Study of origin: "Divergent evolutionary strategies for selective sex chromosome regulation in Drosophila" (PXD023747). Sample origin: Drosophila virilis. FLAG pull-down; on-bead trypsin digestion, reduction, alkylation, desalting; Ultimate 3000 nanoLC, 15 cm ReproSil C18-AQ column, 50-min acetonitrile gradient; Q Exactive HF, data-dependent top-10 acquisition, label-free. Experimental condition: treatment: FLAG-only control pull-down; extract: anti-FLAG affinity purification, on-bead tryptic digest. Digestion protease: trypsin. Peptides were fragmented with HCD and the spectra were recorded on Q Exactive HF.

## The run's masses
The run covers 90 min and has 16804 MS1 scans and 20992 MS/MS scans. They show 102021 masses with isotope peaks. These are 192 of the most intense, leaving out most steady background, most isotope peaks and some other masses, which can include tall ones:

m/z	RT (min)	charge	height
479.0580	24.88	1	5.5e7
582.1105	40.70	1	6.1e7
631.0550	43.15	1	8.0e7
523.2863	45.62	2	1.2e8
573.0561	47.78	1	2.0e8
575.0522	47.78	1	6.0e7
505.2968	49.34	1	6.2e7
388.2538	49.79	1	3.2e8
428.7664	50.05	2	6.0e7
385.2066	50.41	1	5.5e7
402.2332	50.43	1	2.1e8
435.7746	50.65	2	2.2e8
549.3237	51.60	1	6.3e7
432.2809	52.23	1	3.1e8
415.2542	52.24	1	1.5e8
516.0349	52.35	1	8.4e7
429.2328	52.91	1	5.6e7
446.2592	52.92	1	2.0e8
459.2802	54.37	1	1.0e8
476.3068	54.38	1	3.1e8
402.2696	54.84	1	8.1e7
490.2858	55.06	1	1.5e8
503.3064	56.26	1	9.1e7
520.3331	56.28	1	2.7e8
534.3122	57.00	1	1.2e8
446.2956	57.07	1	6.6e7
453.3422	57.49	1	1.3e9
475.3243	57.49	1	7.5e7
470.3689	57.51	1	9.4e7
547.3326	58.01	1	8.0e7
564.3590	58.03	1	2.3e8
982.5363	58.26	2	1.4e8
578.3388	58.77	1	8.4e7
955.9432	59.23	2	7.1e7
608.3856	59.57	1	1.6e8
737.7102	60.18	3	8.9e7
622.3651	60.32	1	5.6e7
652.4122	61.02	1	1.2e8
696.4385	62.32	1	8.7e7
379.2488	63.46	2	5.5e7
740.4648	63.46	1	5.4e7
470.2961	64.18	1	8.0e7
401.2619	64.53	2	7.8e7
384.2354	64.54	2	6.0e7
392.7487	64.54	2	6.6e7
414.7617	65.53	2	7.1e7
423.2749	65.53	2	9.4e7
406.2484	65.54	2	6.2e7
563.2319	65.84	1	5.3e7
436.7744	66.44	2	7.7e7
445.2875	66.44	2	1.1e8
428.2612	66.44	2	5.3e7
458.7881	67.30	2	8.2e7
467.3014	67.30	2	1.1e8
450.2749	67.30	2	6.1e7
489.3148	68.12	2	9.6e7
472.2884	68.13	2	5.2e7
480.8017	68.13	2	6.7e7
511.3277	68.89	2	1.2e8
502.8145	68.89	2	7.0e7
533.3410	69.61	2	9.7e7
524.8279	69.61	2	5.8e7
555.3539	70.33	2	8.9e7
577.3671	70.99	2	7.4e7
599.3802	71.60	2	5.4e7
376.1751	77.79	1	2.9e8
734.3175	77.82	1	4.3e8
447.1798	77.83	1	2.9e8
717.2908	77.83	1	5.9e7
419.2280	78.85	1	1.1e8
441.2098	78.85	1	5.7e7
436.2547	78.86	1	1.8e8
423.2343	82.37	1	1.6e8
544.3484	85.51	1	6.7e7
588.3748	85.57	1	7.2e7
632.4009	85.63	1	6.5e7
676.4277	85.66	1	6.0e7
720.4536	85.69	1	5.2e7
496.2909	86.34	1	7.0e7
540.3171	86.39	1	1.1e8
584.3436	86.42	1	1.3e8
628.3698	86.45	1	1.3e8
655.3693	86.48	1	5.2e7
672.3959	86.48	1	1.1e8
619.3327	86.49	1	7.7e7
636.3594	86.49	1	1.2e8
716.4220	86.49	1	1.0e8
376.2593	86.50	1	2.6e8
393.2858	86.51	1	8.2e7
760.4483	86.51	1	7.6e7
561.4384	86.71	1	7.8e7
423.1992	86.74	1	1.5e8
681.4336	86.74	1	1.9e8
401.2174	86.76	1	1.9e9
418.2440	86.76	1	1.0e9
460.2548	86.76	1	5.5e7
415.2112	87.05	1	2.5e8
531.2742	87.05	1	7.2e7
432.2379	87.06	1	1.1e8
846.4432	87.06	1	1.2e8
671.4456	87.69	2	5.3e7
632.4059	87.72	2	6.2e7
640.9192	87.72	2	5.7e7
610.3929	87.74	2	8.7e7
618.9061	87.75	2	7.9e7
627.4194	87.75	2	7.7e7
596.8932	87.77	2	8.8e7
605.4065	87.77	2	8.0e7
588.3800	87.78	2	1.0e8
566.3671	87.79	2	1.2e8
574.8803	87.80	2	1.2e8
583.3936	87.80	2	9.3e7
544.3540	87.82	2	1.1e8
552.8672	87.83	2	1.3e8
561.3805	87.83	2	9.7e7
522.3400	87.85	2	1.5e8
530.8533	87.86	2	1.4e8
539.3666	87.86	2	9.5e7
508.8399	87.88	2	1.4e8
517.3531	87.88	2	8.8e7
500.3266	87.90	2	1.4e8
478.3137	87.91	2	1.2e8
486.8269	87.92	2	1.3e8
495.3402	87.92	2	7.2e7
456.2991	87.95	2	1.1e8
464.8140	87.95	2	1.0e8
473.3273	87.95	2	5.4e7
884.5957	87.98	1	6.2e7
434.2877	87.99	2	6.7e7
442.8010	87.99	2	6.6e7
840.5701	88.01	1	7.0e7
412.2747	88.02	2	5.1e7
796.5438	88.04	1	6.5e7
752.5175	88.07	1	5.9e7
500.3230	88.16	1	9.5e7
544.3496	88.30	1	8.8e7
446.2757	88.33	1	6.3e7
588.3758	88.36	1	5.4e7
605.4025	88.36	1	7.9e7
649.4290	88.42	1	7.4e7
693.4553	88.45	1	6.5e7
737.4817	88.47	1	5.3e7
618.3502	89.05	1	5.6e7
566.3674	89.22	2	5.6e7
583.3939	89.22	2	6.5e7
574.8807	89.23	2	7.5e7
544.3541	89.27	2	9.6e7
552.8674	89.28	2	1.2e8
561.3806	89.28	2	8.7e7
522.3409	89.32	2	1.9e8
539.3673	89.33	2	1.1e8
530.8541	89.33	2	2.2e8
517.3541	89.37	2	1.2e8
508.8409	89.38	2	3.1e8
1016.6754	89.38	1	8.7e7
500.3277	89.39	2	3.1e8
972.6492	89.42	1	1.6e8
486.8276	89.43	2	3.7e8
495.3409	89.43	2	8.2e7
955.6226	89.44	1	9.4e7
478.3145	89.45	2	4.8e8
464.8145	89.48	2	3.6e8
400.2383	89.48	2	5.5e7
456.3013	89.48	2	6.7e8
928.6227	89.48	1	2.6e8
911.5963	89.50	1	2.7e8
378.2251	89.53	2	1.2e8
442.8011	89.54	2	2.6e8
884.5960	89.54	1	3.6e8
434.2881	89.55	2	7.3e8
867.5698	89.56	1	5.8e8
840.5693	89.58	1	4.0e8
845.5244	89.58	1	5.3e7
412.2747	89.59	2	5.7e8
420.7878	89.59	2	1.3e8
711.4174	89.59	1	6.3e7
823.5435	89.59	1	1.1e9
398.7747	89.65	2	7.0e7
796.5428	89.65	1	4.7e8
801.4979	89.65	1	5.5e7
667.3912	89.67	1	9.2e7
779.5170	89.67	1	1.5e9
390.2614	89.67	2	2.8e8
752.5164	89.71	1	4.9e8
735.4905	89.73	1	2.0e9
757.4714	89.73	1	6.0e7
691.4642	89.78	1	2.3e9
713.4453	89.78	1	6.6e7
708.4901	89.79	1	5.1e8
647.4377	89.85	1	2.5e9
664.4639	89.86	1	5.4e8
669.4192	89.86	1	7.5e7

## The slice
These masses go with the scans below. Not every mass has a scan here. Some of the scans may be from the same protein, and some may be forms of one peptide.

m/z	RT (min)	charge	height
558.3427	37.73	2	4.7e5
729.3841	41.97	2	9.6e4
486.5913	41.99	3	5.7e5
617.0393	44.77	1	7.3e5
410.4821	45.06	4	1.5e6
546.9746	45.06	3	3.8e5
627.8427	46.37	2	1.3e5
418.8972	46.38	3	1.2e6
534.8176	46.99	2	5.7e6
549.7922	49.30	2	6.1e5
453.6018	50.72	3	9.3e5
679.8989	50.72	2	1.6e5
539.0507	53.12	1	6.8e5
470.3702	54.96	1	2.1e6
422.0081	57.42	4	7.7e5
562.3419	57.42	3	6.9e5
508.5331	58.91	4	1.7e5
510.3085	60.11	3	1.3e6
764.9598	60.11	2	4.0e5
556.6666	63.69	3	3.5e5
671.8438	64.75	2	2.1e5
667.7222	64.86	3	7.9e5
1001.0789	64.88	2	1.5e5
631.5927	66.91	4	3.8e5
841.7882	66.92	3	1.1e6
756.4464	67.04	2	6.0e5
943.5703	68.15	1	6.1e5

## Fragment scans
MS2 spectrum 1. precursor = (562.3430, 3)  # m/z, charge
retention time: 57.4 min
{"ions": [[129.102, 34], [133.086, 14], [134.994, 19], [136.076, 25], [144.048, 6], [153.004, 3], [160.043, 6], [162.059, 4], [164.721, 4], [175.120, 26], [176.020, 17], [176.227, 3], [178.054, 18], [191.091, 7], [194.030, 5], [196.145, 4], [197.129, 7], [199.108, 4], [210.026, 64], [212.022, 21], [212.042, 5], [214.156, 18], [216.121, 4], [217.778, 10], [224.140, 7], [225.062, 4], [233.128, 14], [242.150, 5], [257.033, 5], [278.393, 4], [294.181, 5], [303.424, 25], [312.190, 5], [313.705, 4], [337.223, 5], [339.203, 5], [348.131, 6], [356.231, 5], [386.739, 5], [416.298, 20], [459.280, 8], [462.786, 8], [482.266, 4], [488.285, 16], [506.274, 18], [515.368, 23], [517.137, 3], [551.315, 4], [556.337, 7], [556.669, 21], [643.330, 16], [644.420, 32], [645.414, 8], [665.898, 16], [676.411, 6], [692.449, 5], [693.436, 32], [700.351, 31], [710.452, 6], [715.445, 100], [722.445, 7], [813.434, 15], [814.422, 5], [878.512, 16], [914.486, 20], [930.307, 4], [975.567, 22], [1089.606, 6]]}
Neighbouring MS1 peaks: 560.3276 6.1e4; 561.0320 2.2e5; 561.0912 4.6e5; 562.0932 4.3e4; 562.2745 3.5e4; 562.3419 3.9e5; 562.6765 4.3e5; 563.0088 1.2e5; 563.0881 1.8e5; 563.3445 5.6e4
Ions assigned: 136.08 = immonium Y; 175.12 = y1; 214.16 = a2; 224.14 = b2-H2O; 242.15 = b2; 313.71 = y5-H2O^2+; 337.22 = b3-H2O; 356.23 = internal-KLN; 416.30 = y3; 488.29 = y8^2+; 515.37 = y4; 556.34 = precursor-H2O^3+; 556.67 = precursor-NH3^3+; 644.42 = y5; 665.90 = y11^2+; 692.45 = b6-H2O; 693.44 = b6-NH3; 710.45 = b6; 715.45 = y6; 722.45 = y12^2+; 878.51 = y7; 975.57 = y8; 1089.61 = y9
Best hit: QLIKLNPYAEVLKR
Estimated probability: 99%
Source protein: Large ribosomal subunit protein uL4 C-terminal domain-containing protein (Dvir\GJ10395, B4M6G6)

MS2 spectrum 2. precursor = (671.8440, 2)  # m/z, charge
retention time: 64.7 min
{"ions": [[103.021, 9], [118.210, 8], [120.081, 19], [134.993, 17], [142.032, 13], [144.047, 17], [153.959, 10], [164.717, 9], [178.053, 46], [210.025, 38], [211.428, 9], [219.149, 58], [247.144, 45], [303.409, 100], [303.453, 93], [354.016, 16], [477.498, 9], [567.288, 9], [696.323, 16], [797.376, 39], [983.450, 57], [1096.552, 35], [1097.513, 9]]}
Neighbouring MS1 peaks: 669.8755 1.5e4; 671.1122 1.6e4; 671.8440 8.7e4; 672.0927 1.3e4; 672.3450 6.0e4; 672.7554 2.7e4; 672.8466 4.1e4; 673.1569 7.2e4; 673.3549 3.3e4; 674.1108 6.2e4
Ions assigned: 120.08 = immonium F; 219.15 = a2; 247.14 = b2; 567.29 = y5; 696.32 = y6; 797.38 = y7; 983.45 = y8; 1096.55 = y9
Best hit: FVIWTESAFSR
Estimated probability: 99%
Source protein: Large ribosomal subunit protein uL4 C-terminal domain-containing protein (Dvir\GJ10395, B4M6G6)

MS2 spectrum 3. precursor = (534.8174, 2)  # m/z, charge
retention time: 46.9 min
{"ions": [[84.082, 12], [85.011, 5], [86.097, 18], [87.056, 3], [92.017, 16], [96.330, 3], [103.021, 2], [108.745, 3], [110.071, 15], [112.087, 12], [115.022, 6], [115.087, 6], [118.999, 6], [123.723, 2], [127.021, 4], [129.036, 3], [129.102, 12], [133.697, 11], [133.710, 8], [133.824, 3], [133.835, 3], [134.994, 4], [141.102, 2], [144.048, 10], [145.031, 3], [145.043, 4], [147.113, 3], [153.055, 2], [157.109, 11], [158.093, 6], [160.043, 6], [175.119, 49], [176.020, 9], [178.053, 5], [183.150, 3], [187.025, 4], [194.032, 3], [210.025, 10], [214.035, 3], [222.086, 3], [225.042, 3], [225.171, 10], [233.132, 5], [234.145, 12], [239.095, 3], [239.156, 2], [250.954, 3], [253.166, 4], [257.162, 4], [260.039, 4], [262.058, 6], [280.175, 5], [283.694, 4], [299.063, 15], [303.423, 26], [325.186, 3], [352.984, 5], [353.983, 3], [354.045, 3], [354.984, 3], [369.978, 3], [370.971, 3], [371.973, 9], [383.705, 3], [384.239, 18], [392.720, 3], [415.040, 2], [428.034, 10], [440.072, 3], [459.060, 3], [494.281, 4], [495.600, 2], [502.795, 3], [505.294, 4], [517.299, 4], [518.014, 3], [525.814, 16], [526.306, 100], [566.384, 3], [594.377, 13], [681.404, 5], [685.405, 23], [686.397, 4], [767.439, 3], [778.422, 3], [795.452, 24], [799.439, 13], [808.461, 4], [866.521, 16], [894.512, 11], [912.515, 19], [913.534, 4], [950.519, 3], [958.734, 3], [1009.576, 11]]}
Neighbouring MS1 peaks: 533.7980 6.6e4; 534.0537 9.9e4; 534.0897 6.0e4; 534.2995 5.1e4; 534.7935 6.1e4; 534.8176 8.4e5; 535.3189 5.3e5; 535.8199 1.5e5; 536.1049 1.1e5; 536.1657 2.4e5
Ions assigned: 86.10 = immonium L/I; 87.06 = immonium N; 112.09 = immonium R-NH3; 157.11 = y1-H2O; 158.09 = y1-NH3; 175.12 = y1; 253.17 = b2-NH3; 257.16 = y2-NH3; 325.19 = internal-LNP; 384.24 = b3; 525.81 = precursor-H2O^2+; 526.31 = precursor-NH3^2+; 594.38 = b5; 681.40 = b6; 685.41 = y6; 778.42 = b7-NH3; 795.45 = b7; 799.44 = y7; 866.52 = a8; 894.51 = b8; 912.52 = y8
Best hit: RLNPLSNVR
Estimated probability: 99%
Source protein: Large ribosomal subunit protein uL4 C-terminal domain-containing protein (Dvir\GJ10395, B4M6G6)

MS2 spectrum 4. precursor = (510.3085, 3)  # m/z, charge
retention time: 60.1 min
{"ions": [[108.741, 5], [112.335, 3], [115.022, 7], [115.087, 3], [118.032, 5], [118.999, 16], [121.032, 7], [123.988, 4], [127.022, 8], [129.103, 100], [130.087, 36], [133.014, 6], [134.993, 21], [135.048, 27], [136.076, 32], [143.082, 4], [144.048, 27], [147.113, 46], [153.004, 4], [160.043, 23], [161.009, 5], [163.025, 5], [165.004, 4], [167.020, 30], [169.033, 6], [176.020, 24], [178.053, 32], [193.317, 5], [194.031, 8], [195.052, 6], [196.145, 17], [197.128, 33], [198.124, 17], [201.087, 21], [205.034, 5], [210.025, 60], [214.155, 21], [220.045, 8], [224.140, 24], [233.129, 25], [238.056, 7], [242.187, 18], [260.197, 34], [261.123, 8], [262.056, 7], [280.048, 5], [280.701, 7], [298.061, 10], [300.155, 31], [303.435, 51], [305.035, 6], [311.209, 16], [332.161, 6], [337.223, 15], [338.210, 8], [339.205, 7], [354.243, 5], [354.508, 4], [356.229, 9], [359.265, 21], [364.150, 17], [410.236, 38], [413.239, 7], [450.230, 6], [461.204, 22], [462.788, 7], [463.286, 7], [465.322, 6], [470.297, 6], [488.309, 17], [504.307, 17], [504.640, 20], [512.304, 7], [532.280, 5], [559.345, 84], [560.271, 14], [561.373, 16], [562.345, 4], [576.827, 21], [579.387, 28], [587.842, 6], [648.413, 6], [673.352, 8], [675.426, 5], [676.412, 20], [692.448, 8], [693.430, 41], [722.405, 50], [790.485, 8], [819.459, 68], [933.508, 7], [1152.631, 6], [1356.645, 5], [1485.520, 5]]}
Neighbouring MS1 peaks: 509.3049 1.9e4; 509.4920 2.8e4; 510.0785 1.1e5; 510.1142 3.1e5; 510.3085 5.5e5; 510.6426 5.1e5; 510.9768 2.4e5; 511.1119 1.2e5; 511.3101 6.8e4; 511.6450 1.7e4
Relative to scan 1, this peptide measures about 156.10 Da lighter. Shifted by that mass: scan 1's y3 to 260.20 (y2 here), y4 to 359.27 (y3 here), y5 to 488.31 (y4 here), y6 to 559.35 (y5 here), y7 to 722.41 (y6 here).
Ions assigned: 129.10 = y1-H2O; 130.09 = y1-NH3; 136.08 = immonium Y; 147.11 = y1; 201.09 = internal-AE; 214.16 = a2; 224.14 = b2-H2O; 233.13 = internal-PY-CO; 242.19 = y2-H2O; 260.20 = y2; 261.12 = internal-PY; 300.16 = internal-AEV; 332.16 = internal-PYA; 337.22 = b3-H2O; 338.21 = b3-NH3; 356.23 = internal-KLN; 359.27 = y3; 364.15 = internal-YAE; 410.24 = y7^2+; 413.24 = internal-AEVL; 461.20 = internal-PYAE; 465.32 = b4-H2O; 470.30 = y4-H2O; 488.31 = y4; 504.31 = precursor-H2O^3+; 504.64 = precursor-NH3^3+; 512.30 = b9-H2O^2+; 559.35 = y5; 560.27 = internal-PYAEV; 576.83 = b10-H2O^2+; 579.39 = b5-NH3; 587.84 = y10^2+; 673.35 = internal-PYAEVL; 692.45 = b6-H2O; 693.43 = b6-NH3; 722.41 = y6; 790.49 = b7-NH3; 819.46 = y7; 933.51 = y8; 1152.63 = b10-H2O
Best hit: QLIKLNPYAEVLK
Estimated probability: 99%
Source protein: Large ribosomal subunit protein uL4 C-terminal domain-containing protein (Dvir\GJ10395, B4M6G6)

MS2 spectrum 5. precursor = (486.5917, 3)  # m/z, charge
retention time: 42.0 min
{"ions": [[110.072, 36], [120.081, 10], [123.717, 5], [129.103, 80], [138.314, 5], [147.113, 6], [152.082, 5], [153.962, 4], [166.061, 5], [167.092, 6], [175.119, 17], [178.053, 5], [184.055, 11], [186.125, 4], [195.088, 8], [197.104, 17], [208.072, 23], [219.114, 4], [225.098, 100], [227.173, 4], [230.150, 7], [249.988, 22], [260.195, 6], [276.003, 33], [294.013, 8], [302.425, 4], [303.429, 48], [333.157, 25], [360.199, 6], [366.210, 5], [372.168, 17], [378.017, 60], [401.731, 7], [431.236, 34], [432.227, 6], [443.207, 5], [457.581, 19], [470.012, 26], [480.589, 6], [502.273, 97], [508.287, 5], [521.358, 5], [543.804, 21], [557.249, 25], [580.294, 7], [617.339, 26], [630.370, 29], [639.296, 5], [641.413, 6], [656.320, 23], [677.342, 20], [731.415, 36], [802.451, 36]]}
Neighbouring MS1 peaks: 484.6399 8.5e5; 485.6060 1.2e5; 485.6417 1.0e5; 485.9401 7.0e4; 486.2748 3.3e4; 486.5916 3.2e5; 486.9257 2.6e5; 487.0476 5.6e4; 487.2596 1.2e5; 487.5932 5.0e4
Ions assigned: 110.07 = immonium H; 120.08 = immonium F; 175.12 = y1; 197.10 = a2; 219.11 = internal-FA; 225.10 = b2; 230.15 = internal-TK; 333.16 = internal-FAN; 360.20 = y3; 366.21 = y7^2+; 372.17 = b3; 401.73 = y8^2+; 431.24 = y4; 432.23 = internal-FANV; 443.21 = b4; 457.58 = y13^3+; 480.59 = precursor-H2O^3+; 502.27 = y5; 508.29 = y10^2+; 543.80 = y11^2+; 557.25 = b5; 617.34 = y12^2+; 630.37 = y6; 639.30 = b6-NH3; 656.32 = b6; 731.42 = y7; 802.45 = y8
Best hit: SHFANVATKAAANR
Estimated probability: 99%
Source protein: Large ribosomal subunit protein uL4 C-terminal domain-containing protein (Dvir\GJ10395, B4M6G6)

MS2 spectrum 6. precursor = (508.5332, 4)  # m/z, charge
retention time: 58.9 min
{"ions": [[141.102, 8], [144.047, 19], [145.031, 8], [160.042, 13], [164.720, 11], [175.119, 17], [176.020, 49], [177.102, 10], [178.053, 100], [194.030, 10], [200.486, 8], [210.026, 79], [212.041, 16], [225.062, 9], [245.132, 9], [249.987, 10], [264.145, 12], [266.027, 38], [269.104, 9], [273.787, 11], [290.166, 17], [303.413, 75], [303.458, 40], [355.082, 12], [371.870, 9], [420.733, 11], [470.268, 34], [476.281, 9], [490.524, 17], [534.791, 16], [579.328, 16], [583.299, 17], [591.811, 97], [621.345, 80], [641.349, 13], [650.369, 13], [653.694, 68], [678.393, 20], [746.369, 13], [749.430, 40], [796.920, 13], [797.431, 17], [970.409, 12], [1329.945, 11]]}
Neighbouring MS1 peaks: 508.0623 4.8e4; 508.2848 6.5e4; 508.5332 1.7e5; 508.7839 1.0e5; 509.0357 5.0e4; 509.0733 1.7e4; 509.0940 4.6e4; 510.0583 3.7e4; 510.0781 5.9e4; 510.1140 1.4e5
Ions assigned: 141.10 = a2; 175.12 = y1; 420.73 = y6^2+; 470.27 = y7^2+; 490.52 = y16^4+; 534.79 = y8^2+; 579.33 = internal-PIRPD; 583.30 = y9-NH3^2+; 591.81 = y9^2+; 621.35 = y15^3+; 641.35 = y10^2+; 650.37 = b6; 653.69 = y16^3+; 678.39 = internal-PIRPDV; 749.43 = b7; 796.92 = y13^2+
Best hit: APIRPDVVNEVHQLMRR as its M+1 isotope
Estimated probability: 99%
Source protein: Large ribosomal subunit protein uL4 C-terminal domain-containing protein (Dvir\GJ10395, B4M6G6)

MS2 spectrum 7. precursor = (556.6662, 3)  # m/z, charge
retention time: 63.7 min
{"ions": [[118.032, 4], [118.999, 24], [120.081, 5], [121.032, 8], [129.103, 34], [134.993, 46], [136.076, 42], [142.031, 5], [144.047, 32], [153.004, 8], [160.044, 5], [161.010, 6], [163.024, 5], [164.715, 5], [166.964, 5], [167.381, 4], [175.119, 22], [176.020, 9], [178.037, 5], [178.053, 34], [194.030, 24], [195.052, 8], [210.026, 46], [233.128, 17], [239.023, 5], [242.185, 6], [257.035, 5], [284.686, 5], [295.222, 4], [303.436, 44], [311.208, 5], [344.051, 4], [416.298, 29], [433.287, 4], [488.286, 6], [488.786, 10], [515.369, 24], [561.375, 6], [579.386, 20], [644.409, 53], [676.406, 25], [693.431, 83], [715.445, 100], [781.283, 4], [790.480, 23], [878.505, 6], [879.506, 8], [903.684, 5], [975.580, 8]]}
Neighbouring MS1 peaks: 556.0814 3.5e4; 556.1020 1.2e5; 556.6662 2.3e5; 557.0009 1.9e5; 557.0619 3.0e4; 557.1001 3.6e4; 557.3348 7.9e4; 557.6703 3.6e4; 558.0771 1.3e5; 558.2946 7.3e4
Against scan 1, this peptide measures about 17.03 Da lighter. The peaks in common include scan 1's y1, y3, y4, y5, y6, y7 and y8^2+. Shifted by that mass: scan 1's b6 to 693.43.
Ions assigned: 136.08 = immonium Y; 175.12 = y1; 242.19 = internal-IK; 416.30 = y3; 488.29 = y8^2+; 515.37 = y4; 561.38 = b5-H2O; 579.39 = b5; 644.41 = y5; 676.41 = b6-NH3; 693.43 = b6; 715.45 = y6; 790.48 = b7; 878.51 = y7
Best hit: [Gln->pyro-Glu]-QLIKLNPYAEVLKR
Estimated probability: 99%
Source protein: Large ribosomal subunit protein uL4 C-terminal domain-containing protein (Dvir\GJ10395, B4M6G6)

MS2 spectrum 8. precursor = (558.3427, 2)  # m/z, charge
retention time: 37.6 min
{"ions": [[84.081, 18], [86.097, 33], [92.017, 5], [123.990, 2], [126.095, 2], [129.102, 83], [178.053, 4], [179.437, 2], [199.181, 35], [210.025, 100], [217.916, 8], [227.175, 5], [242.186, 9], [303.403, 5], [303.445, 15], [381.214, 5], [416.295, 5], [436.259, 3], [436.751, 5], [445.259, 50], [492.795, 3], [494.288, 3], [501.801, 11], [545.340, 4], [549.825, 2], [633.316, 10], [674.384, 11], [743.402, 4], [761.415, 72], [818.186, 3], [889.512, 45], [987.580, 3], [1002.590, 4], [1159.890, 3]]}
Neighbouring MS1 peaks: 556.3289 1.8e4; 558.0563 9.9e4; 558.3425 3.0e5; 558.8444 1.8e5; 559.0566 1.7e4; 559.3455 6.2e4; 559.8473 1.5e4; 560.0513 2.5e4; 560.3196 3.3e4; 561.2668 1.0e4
Ions assigned: 84.08 = immonium K-NH3; 86.10 = immonium L/I; 129.10 = y1-H2O; 199.18 = a2; 227.18 = b2; 242.19 = internal-LK; 381.21 = y6^2+; 416.30 = y3; 445.26 = y7^2+; 492.80 = y8-H2O^2+; 501.80 = y8^2+; 545.34 = y4; 549.83 = precursor-NH3^2+; 674.38 = y5; 743.40 = y6-H2O; 761.42 = y6; 889.51 = y7; 1002.59 = y8
Best hit: LLKSEEIRK
Estimated probability: 99%
Source protein: Large ribosomal subunit protein uL4 C-terminal domain-containing protein (Dvir\GJ10395, B4M6G6)

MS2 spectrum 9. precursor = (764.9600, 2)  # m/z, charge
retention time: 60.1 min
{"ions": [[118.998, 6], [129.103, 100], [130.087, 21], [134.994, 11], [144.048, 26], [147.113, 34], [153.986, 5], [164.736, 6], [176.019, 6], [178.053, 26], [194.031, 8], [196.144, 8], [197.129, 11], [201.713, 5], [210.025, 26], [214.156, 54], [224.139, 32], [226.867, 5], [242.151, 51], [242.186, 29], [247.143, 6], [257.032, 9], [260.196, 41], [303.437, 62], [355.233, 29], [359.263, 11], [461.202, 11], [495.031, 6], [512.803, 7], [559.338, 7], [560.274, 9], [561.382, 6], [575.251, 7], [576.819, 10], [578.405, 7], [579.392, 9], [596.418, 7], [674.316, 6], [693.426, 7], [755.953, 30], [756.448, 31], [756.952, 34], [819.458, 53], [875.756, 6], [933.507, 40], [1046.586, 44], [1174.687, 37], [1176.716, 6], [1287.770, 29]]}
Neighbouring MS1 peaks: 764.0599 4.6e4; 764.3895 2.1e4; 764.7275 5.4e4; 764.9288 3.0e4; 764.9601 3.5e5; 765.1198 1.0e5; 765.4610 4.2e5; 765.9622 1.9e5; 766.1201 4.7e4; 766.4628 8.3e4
Same neutral mass as scan 4, at another charge and at about the same time. Shared peaks include that scan's y1, y2, y3, y5, y7 and y8.
Ions assigned: 129.10 = y1-H2O; 130.09 = y1-NH3; 147.11 = y1; 214.16 = a2; 224.14 = b2-H2O; 242.15 = b2; 242.19 = y2-H2O; 260.20 = y2; 355.23 = b3; 359.26 = y3; 461.20 = internal-PYAE; 512.80 = b9-NH3^2+; 559.34 = y5; 560.27 = internal-PYAEV; 576.82 = b10-H2O^2+; 578.41 = b5-H2O; 579.39 = b5-NH3; 596.42 = b5; 693.43 = b6-NH3; 755.95 = precursor-H2O^2+; 756.45 = precursor-NH3^2+; 756.95 = precursor-NH3^2+ iso1; 819.46 = y7; 933.51 = y8; 1046.59 = y9; 1174.69 = y10; 1287.77 = y11
Best hit: QLIKLNPYAEVLK
Estimated probability: 99%
Source protein: Large ribosomal subunit protein uL4 C-terminal domain-containing protein (Dvir\GJ10395, B4M6G6)

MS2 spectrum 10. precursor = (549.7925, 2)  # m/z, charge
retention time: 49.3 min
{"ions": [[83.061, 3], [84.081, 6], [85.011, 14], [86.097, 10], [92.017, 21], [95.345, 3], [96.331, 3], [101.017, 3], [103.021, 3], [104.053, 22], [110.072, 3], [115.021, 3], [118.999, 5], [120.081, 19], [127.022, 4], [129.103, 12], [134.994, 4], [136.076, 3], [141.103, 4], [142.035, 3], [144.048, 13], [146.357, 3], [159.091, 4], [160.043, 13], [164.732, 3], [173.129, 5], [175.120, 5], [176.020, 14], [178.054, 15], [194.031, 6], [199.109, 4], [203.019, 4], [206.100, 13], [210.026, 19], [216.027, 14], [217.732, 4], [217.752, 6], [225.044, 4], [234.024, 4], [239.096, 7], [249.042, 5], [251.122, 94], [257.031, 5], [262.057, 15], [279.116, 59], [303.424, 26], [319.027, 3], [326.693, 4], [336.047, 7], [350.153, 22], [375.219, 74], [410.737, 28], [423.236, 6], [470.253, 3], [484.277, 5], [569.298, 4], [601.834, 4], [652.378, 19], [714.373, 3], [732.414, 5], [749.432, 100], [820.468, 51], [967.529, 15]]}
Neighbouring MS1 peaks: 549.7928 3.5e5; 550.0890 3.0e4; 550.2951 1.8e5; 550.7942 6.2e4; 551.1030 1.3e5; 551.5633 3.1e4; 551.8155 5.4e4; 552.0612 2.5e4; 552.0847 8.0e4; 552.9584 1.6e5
Ions assigned: 84.08 = immonium K-NH3; 104.05 = immonium M; 120.08 = immonium F; 175.12 = y1; 199.11 = internal-PT; 251.12 = a2; 279.12 = b2; 326.69 = y5^2+; 350.15 = b3; 375.22 = y6^2+; 410.74 = y7^2+; 423.24 = y3; 484.28 = y8^2+; 652.38 = y5; 749.43 = y6; 820.47 = y7; 967.53 = y8
Best hit: MFAPTKTFR
Estimated probability: 99%
Source protein: Large ribosomal subunit protein uL4 C-terminal domain-containing protein (Dvir\GJ10395, B4M6G6)

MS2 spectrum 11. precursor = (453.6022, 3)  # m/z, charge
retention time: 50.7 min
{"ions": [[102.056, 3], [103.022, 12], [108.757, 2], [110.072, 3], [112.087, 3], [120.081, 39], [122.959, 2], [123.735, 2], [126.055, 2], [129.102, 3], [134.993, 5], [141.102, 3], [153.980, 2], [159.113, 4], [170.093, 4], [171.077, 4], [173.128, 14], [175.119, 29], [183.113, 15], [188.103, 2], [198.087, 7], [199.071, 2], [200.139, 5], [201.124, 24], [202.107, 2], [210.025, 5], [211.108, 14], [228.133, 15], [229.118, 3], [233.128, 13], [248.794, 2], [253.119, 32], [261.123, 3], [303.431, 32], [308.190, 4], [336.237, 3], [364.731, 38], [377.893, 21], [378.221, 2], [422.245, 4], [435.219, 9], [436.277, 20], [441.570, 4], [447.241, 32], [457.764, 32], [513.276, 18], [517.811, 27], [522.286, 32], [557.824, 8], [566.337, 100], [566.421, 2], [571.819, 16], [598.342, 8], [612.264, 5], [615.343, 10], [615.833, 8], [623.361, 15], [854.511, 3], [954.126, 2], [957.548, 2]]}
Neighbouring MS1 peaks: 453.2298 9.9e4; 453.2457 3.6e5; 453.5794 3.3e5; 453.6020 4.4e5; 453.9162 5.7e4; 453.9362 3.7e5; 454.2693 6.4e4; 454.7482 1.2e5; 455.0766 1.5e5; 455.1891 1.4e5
Ions assigned: 102.06 = immonium E; 112.09 = immonium R-NH3; 175.12 = y1; 200.14 = a2; 211.11 = b2-NH3; 228.13 = b2; 336.24 = y5^2+; 377.89 = y9^3+; 436.28 = y7^2+; 517.81 = y8^2+; 557.82 = y9-NH3^2+; 566.34 = y9^2+; 623.36 = y10^2+; 854.51 = y7-NH3
Best hit: LNPYAEVLKRR
Estimated probability: 99%
Source protein: Large ribosomal subunit protein uL4 C-terminal domain-containing protein (Dvir\GJ10395, B4M6G6)

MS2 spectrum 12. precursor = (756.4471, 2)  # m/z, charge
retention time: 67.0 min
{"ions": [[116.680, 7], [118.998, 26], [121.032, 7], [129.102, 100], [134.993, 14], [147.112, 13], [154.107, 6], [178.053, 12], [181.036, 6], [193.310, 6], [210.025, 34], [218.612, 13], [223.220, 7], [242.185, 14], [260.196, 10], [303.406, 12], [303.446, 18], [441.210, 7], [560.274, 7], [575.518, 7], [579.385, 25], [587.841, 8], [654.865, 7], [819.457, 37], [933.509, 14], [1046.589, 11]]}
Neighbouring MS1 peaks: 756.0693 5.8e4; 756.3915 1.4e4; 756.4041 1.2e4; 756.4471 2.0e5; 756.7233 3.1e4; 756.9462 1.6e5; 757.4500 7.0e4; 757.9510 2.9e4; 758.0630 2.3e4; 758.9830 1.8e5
Against scan 4, the neutral mass is about 17.02 Da lighter. The peaks in common include scan 4's y1, y2, y7, y8 and y10^2+.
Ions assigned: 129.10 = y1-H2O; 147.11 = y1; 242.19 = y2-H2O; 260.20 = y2; 560.27 = internal-PYAEV; 579.39 = b5; 587.84 = y10^2+; 819.46 = y7; 933.51 = y8; 1046.59 = y9
Best hit: [Gln->pyro-Glu]-QLIKLNPYAEVLK
Estimated probability: 99%
Source protein: Large ribosomal subunit protein uL4 C-terminal domain-containing protein (Dvir\GJ10395, B4M6G6)

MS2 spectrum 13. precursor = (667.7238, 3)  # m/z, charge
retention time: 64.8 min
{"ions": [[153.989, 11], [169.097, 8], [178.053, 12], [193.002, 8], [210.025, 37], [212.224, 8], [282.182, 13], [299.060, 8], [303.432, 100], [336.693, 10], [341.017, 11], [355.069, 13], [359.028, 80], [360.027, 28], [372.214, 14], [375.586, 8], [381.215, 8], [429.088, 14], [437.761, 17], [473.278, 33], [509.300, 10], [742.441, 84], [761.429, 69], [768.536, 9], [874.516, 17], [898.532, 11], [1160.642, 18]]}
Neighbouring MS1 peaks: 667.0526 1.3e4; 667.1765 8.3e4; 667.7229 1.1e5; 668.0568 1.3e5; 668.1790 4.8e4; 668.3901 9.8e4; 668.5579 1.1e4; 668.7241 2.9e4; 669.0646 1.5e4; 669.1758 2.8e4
Ions assigned: 169.10 = internal-PA; 282.18 = internal-PAL; 336.69 = b6-H2O^2+; 372.21 = b7-H2O^2+; 381.22 = b7^2+; 437.76 = b8^2+; 473.28 = b9^2+; 742.44 = y7; 761.43 = b7; 874.52 = b8; 898.53 = y9; 1160.64 = b12
Best hit: RYALVSAIAASGVPALVQSK
Estimated probability: 90%
Source protein: Large ribosomal subunit protein uL4 C-terminal domain-containing protein (Dvir\GJ10395, B4M6G6)

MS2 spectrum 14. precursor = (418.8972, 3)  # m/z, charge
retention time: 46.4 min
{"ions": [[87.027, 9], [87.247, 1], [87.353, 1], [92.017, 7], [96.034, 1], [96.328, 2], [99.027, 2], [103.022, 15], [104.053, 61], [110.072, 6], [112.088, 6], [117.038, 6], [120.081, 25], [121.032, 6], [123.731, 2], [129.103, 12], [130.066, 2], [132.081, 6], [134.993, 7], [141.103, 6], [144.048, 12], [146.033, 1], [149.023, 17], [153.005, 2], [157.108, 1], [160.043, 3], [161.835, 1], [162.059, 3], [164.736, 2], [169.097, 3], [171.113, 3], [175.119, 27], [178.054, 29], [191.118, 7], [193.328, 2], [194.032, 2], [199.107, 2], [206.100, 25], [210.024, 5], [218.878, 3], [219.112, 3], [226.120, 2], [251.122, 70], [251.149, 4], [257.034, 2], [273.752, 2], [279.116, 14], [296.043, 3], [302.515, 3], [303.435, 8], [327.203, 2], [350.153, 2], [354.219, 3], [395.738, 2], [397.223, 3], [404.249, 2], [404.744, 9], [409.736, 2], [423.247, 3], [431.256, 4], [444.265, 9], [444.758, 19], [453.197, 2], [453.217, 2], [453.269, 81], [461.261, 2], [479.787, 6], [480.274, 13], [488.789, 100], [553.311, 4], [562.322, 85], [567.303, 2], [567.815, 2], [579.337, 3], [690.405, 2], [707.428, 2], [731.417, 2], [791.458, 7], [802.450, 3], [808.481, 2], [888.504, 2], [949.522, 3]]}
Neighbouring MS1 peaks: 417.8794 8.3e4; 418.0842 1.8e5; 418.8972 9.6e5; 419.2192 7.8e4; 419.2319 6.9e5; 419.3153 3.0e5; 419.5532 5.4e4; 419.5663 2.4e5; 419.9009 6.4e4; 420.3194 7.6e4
Relative to scan 10, this peptide measures about 156.10 Da heavier. Shared peaks include that scan's b2, b3 and y1. Moved by the same mass, divided by the ion's charge: scan 10's y3 to 579.34 (y4 here), y5 to 808.48 (y6 here), y5^2+ to 404.74 (y6^2+ here), y6^2+ to 453.27 (y7^2+ here), y7^2+ to 488.79 (y8^2+ here).
Ions assigned: 104.05 = immonium M; 112.09 = immonium R-NH3; 120.08 = immonium F; 141.10 = internal-AP-CO; 157.11 = y1-H2O; 169.10 = internal-AP; 171.11 = internal-PT-CO; 175.12 = y1; 191.12 = internal-FA-CO; 199.11 = internal-PT; 219.11 = internal-FA; 251.12 = a2; 279.12 = b2; 302.52 = y7^3+; 327.20 = internal-PTK; 350.15 = b3; 354.22 = y5^2+; 395.74 = y6-H2O^2+; 404.74 = y6^2+; 444.27 = y7-H2O^2+; 444.76 = y7-NH3^2+; 453.27 = y7^2+; 461.26 = y3-NH3; 479.79 = y8-H2O^2+; 480.27 = y8-NH3^2+; 488.79 = y8^2+; 553.31 = y9-H2O^2+; 562.32 = y9^2+; 579.34 = y4; 690.41 = y5-NH3; 707.43 = y5; 731.42 = internal-PTKTFR; 791.46 = y6-NH3; 808.48 = y6; 888.50 = y7-NH3
Best hit: MFAPTKTFRR
Estimated probability: 99%
Source protein: Large ribosomal subunit protein uL4 C-terminal domain-containing protein (Dvir\GJ10395, B4M6G6)

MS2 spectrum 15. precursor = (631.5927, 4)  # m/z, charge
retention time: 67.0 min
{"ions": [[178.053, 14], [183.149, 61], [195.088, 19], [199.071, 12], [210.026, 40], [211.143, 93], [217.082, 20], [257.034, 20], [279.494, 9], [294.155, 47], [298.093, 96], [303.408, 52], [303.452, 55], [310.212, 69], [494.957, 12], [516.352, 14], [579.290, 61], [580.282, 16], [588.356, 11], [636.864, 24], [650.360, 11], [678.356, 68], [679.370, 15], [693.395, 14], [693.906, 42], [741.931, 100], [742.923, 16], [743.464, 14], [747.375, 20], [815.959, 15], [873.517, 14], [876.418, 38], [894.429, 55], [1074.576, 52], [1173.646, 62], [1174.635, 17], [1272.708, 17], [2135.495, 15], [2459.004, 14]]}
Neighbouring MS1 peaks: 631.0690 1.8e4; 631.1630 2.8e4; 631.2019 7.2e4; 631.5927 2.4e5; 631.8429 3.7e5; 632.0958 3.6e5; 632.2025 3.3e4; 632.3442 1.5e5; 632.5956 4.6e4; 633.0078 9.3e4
Ions assigned: 183.15 = internal-PL-CO; 195.09 = b2; 199.07 = internal-SE-H2O; 211.14 = internal-PL; 217.08 = internal-SE; 294.16 = b3; 310.21 = internal-PLV; 494.96 = y13^3+; 516.35 = y4; 579.29 = b6; 636.86 = y11^2+; 650.36 = a7; 678.36 = b7; 693.40 = y12^2+; 741.93 = y13^2+; 743.46 = y6; 747.38 = b8-H2O; 876.42 = b9-H2O; 894.43 = b9; 1074.58 = y9; 1173.65 = y10; 1272.71 = y11
Best hit: GHVIDGVSEFPLVVSDEVQKLQK
Estimated probability: 99%
Source protein: Large ribosomal subunit protein uL4 C-terminal domain-containing protein (Dvir\GJ10395, B4M6G6)

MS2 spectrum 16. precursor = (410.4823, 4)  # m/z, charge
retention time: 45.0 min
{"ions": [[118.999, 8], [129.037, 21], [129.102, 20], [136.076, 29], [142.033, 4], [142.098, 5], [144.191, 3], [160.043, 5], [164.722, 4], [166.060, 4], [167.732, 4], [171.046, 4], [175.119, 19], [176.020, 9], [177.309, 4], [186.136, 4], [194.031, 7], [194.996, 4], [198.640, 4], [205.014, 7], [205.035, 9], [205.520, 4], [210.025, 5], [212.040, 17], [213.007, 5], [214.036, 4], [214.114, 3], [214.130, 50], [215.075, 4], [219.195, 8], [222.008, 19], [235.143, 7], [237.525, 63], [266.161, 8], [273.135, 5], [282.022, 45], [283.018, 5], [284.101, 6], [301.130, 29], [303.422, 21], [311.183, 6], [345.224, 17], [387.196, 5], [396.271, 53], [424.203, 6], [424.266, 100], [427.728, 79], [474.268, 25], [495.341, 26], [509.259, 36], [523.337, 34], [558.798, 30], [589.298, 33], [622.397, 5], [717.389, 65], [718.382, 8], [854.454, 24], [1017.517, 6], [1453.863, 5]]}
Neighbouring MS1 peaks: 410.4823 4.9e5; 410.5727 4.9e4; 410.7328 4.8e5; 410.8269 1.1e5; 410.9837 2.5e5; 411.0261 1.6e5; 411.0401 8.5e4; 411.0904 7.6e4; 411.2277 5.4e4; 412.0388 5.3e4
Ions assigned: 136.08 = immonium Y; 175.12 = y1; 186.14 = a2; 214.13 = b2; 266.16 = internal-HK; 273.14 = internal-YH-CO; 301.13 = internal-YH; 311.18 = b3; 345.22 = y3; 396.27 = a4; 424.27 = b4; 427.73 = y7^2+; 474.27 = y4; 495.34 = a5; 509.26 = y8^2+; 523.34 = b5; 558.80 = y9^2+; 589.30 = y5; 622.40 = b6; 717.39 = y6; 854.45 = y7; 1017.52 = y8
Best hit: RGPLVVYHKDEGLR
Estimated probability: 99%
Source protein: Large ribosomal subunit protein uL4 C-terminal domain-containing protein (Dvir\GJ10395, B4M6G6)

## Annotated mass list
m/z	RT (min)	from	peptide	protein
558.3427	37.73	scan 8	LLKSEEIRK	Large ribosomal subunit protein uL4 C-terminal domain-containing protein (B4M6G6)
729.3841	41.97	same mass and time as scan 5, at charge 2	SHFANVATKAAANR	Large ribosomal subunit protein uL4 C-terminal domain-containing protein (B4M6G6)
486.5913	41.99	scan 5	SHFANVATKAAANR	Large ribosomal subunit protein uL4 C-terminal domain-containing protein (B4M6G6)
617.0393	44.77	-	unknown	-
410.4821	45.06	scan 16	RGPLVVYHKDEGLR	Large ribosomal subunit protein uL4 C-terminal domain-containing protein (B4M6G6)
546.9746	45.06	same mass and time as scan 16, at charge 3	RGPLVVYHKDEGLR	Large ribosomal subunit protein uL4 C-terminal domain-containing protein (B4M6G6)
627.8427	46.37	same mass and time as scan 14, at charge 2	MFAPTKTFRR	Large ribosomal subunit protein uL4 C-terminal domain-containing protein (B4M6G6)
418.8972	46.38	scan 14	MFAPTKTFRR	Large ribosomal subunit protein uL4 C-terminal domain-containing protein (B4M6G6)
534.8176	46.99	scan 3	RLNPLSNVR	Large ribosomal subunit protein uL4 C-terminal domain-containing protein (B4M6G6)
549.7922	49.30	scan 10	MFAPTKTFR	Large ribosomal subunit protein uL4 C-terminal domain-containing protein (B4M6G6)
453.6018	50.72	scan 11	LNPYAEVLKRR	Large ribosomal subunit protein uL4 C-terminal domain-containing protein (B4M6G6)
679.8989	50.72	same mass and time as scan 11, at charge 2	LNPYAEVLKRR	Large ribosomal subunit protein uL4 C-terminal domain-containing protein (B4M6G6)
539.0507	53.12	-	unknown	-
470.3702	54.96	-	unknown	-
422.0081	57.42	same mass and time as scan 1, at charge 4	QLIKLNPYAEVLKR	Large ribosomal subunit protein uL4 C-terminal domain-containing protein (B4M6G6)
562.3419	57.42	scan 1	QLIKLNPYAEVLKR	Large ribosomal subunit protein uL4 C-terminal domain-containing protein (B4M6G6)
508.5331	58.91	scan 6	APIRPDVVNEVHQLMRR as its M+1 isotope	Large ribosomal subunit protein uL4 C-terminal domain-containing protein (B4M6G6)
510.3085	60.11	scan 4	QLIKLNPYAEVLK	Large ribosomal subunit protein uL4 C-terminal domain-containing protein (B4M6G6)
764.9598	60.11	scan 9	QLIKLNPYAEVLK	Large ribosomal subunit protein uL4 C-terminal domain-containing protein (B4M6G6)
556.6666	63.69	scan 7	[Gln->pyro-Glu]-QLIKLNPYAEVLKR	Large ribosomal subunit protein uL4 C-terminal domain-containing protein (B4M6G6)
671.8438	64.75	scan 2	FVIWTESAFSR	Large ribosomal subunit protein uL4 C-terminal domain-containing protein (B4M6G6)
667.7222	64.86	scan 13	RYALVSAIAASGVPALVQSK	Large ribosomal subunit protein uL4 C-terminal domain-containing protein (B4M6G6)
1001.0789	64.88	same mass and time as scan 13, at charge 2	RYALVSAIAASGVPALVQSK	Large ribosomal subunit protein uL4 C-terminal domain-containing protein (B4M6G6)
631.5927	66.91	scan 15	GHVIDGVSEFPLVVSDEVQKLQK	Large ribosomal subunit protein uL4 C-terminal domain-containing protein (B4M6G6)
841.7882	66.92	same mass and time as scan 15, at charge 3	GHVIDGVSEFPLVVSDEVQKLQK	Large ribosomal subunit protein uL4 C-terminal domain-containing protein (B4M6G6)
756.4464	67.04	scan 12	[Gln->pyro-Glu]-QLIKLNPYAEVLK	Large ribosomal subunit protein uL4 C-terminal domain-containing protein (B4M6G6)
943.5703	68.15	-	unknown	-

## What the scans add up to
- Scans 1, 2, 3, 4, 5, 6, 7, 8, 9, 10, 11, 12, 13, 14, 15 and 16: 13 peptides of Large ribosomal subunit protein uL4 C-terminal domain-containing protein (Dvir\GJ10395, B4M6G6). These scans cover residues 33-49, 104-113, 124-166, 208-221, 252-262, 295-303, 318-341 and 368-381 of its 401 residues.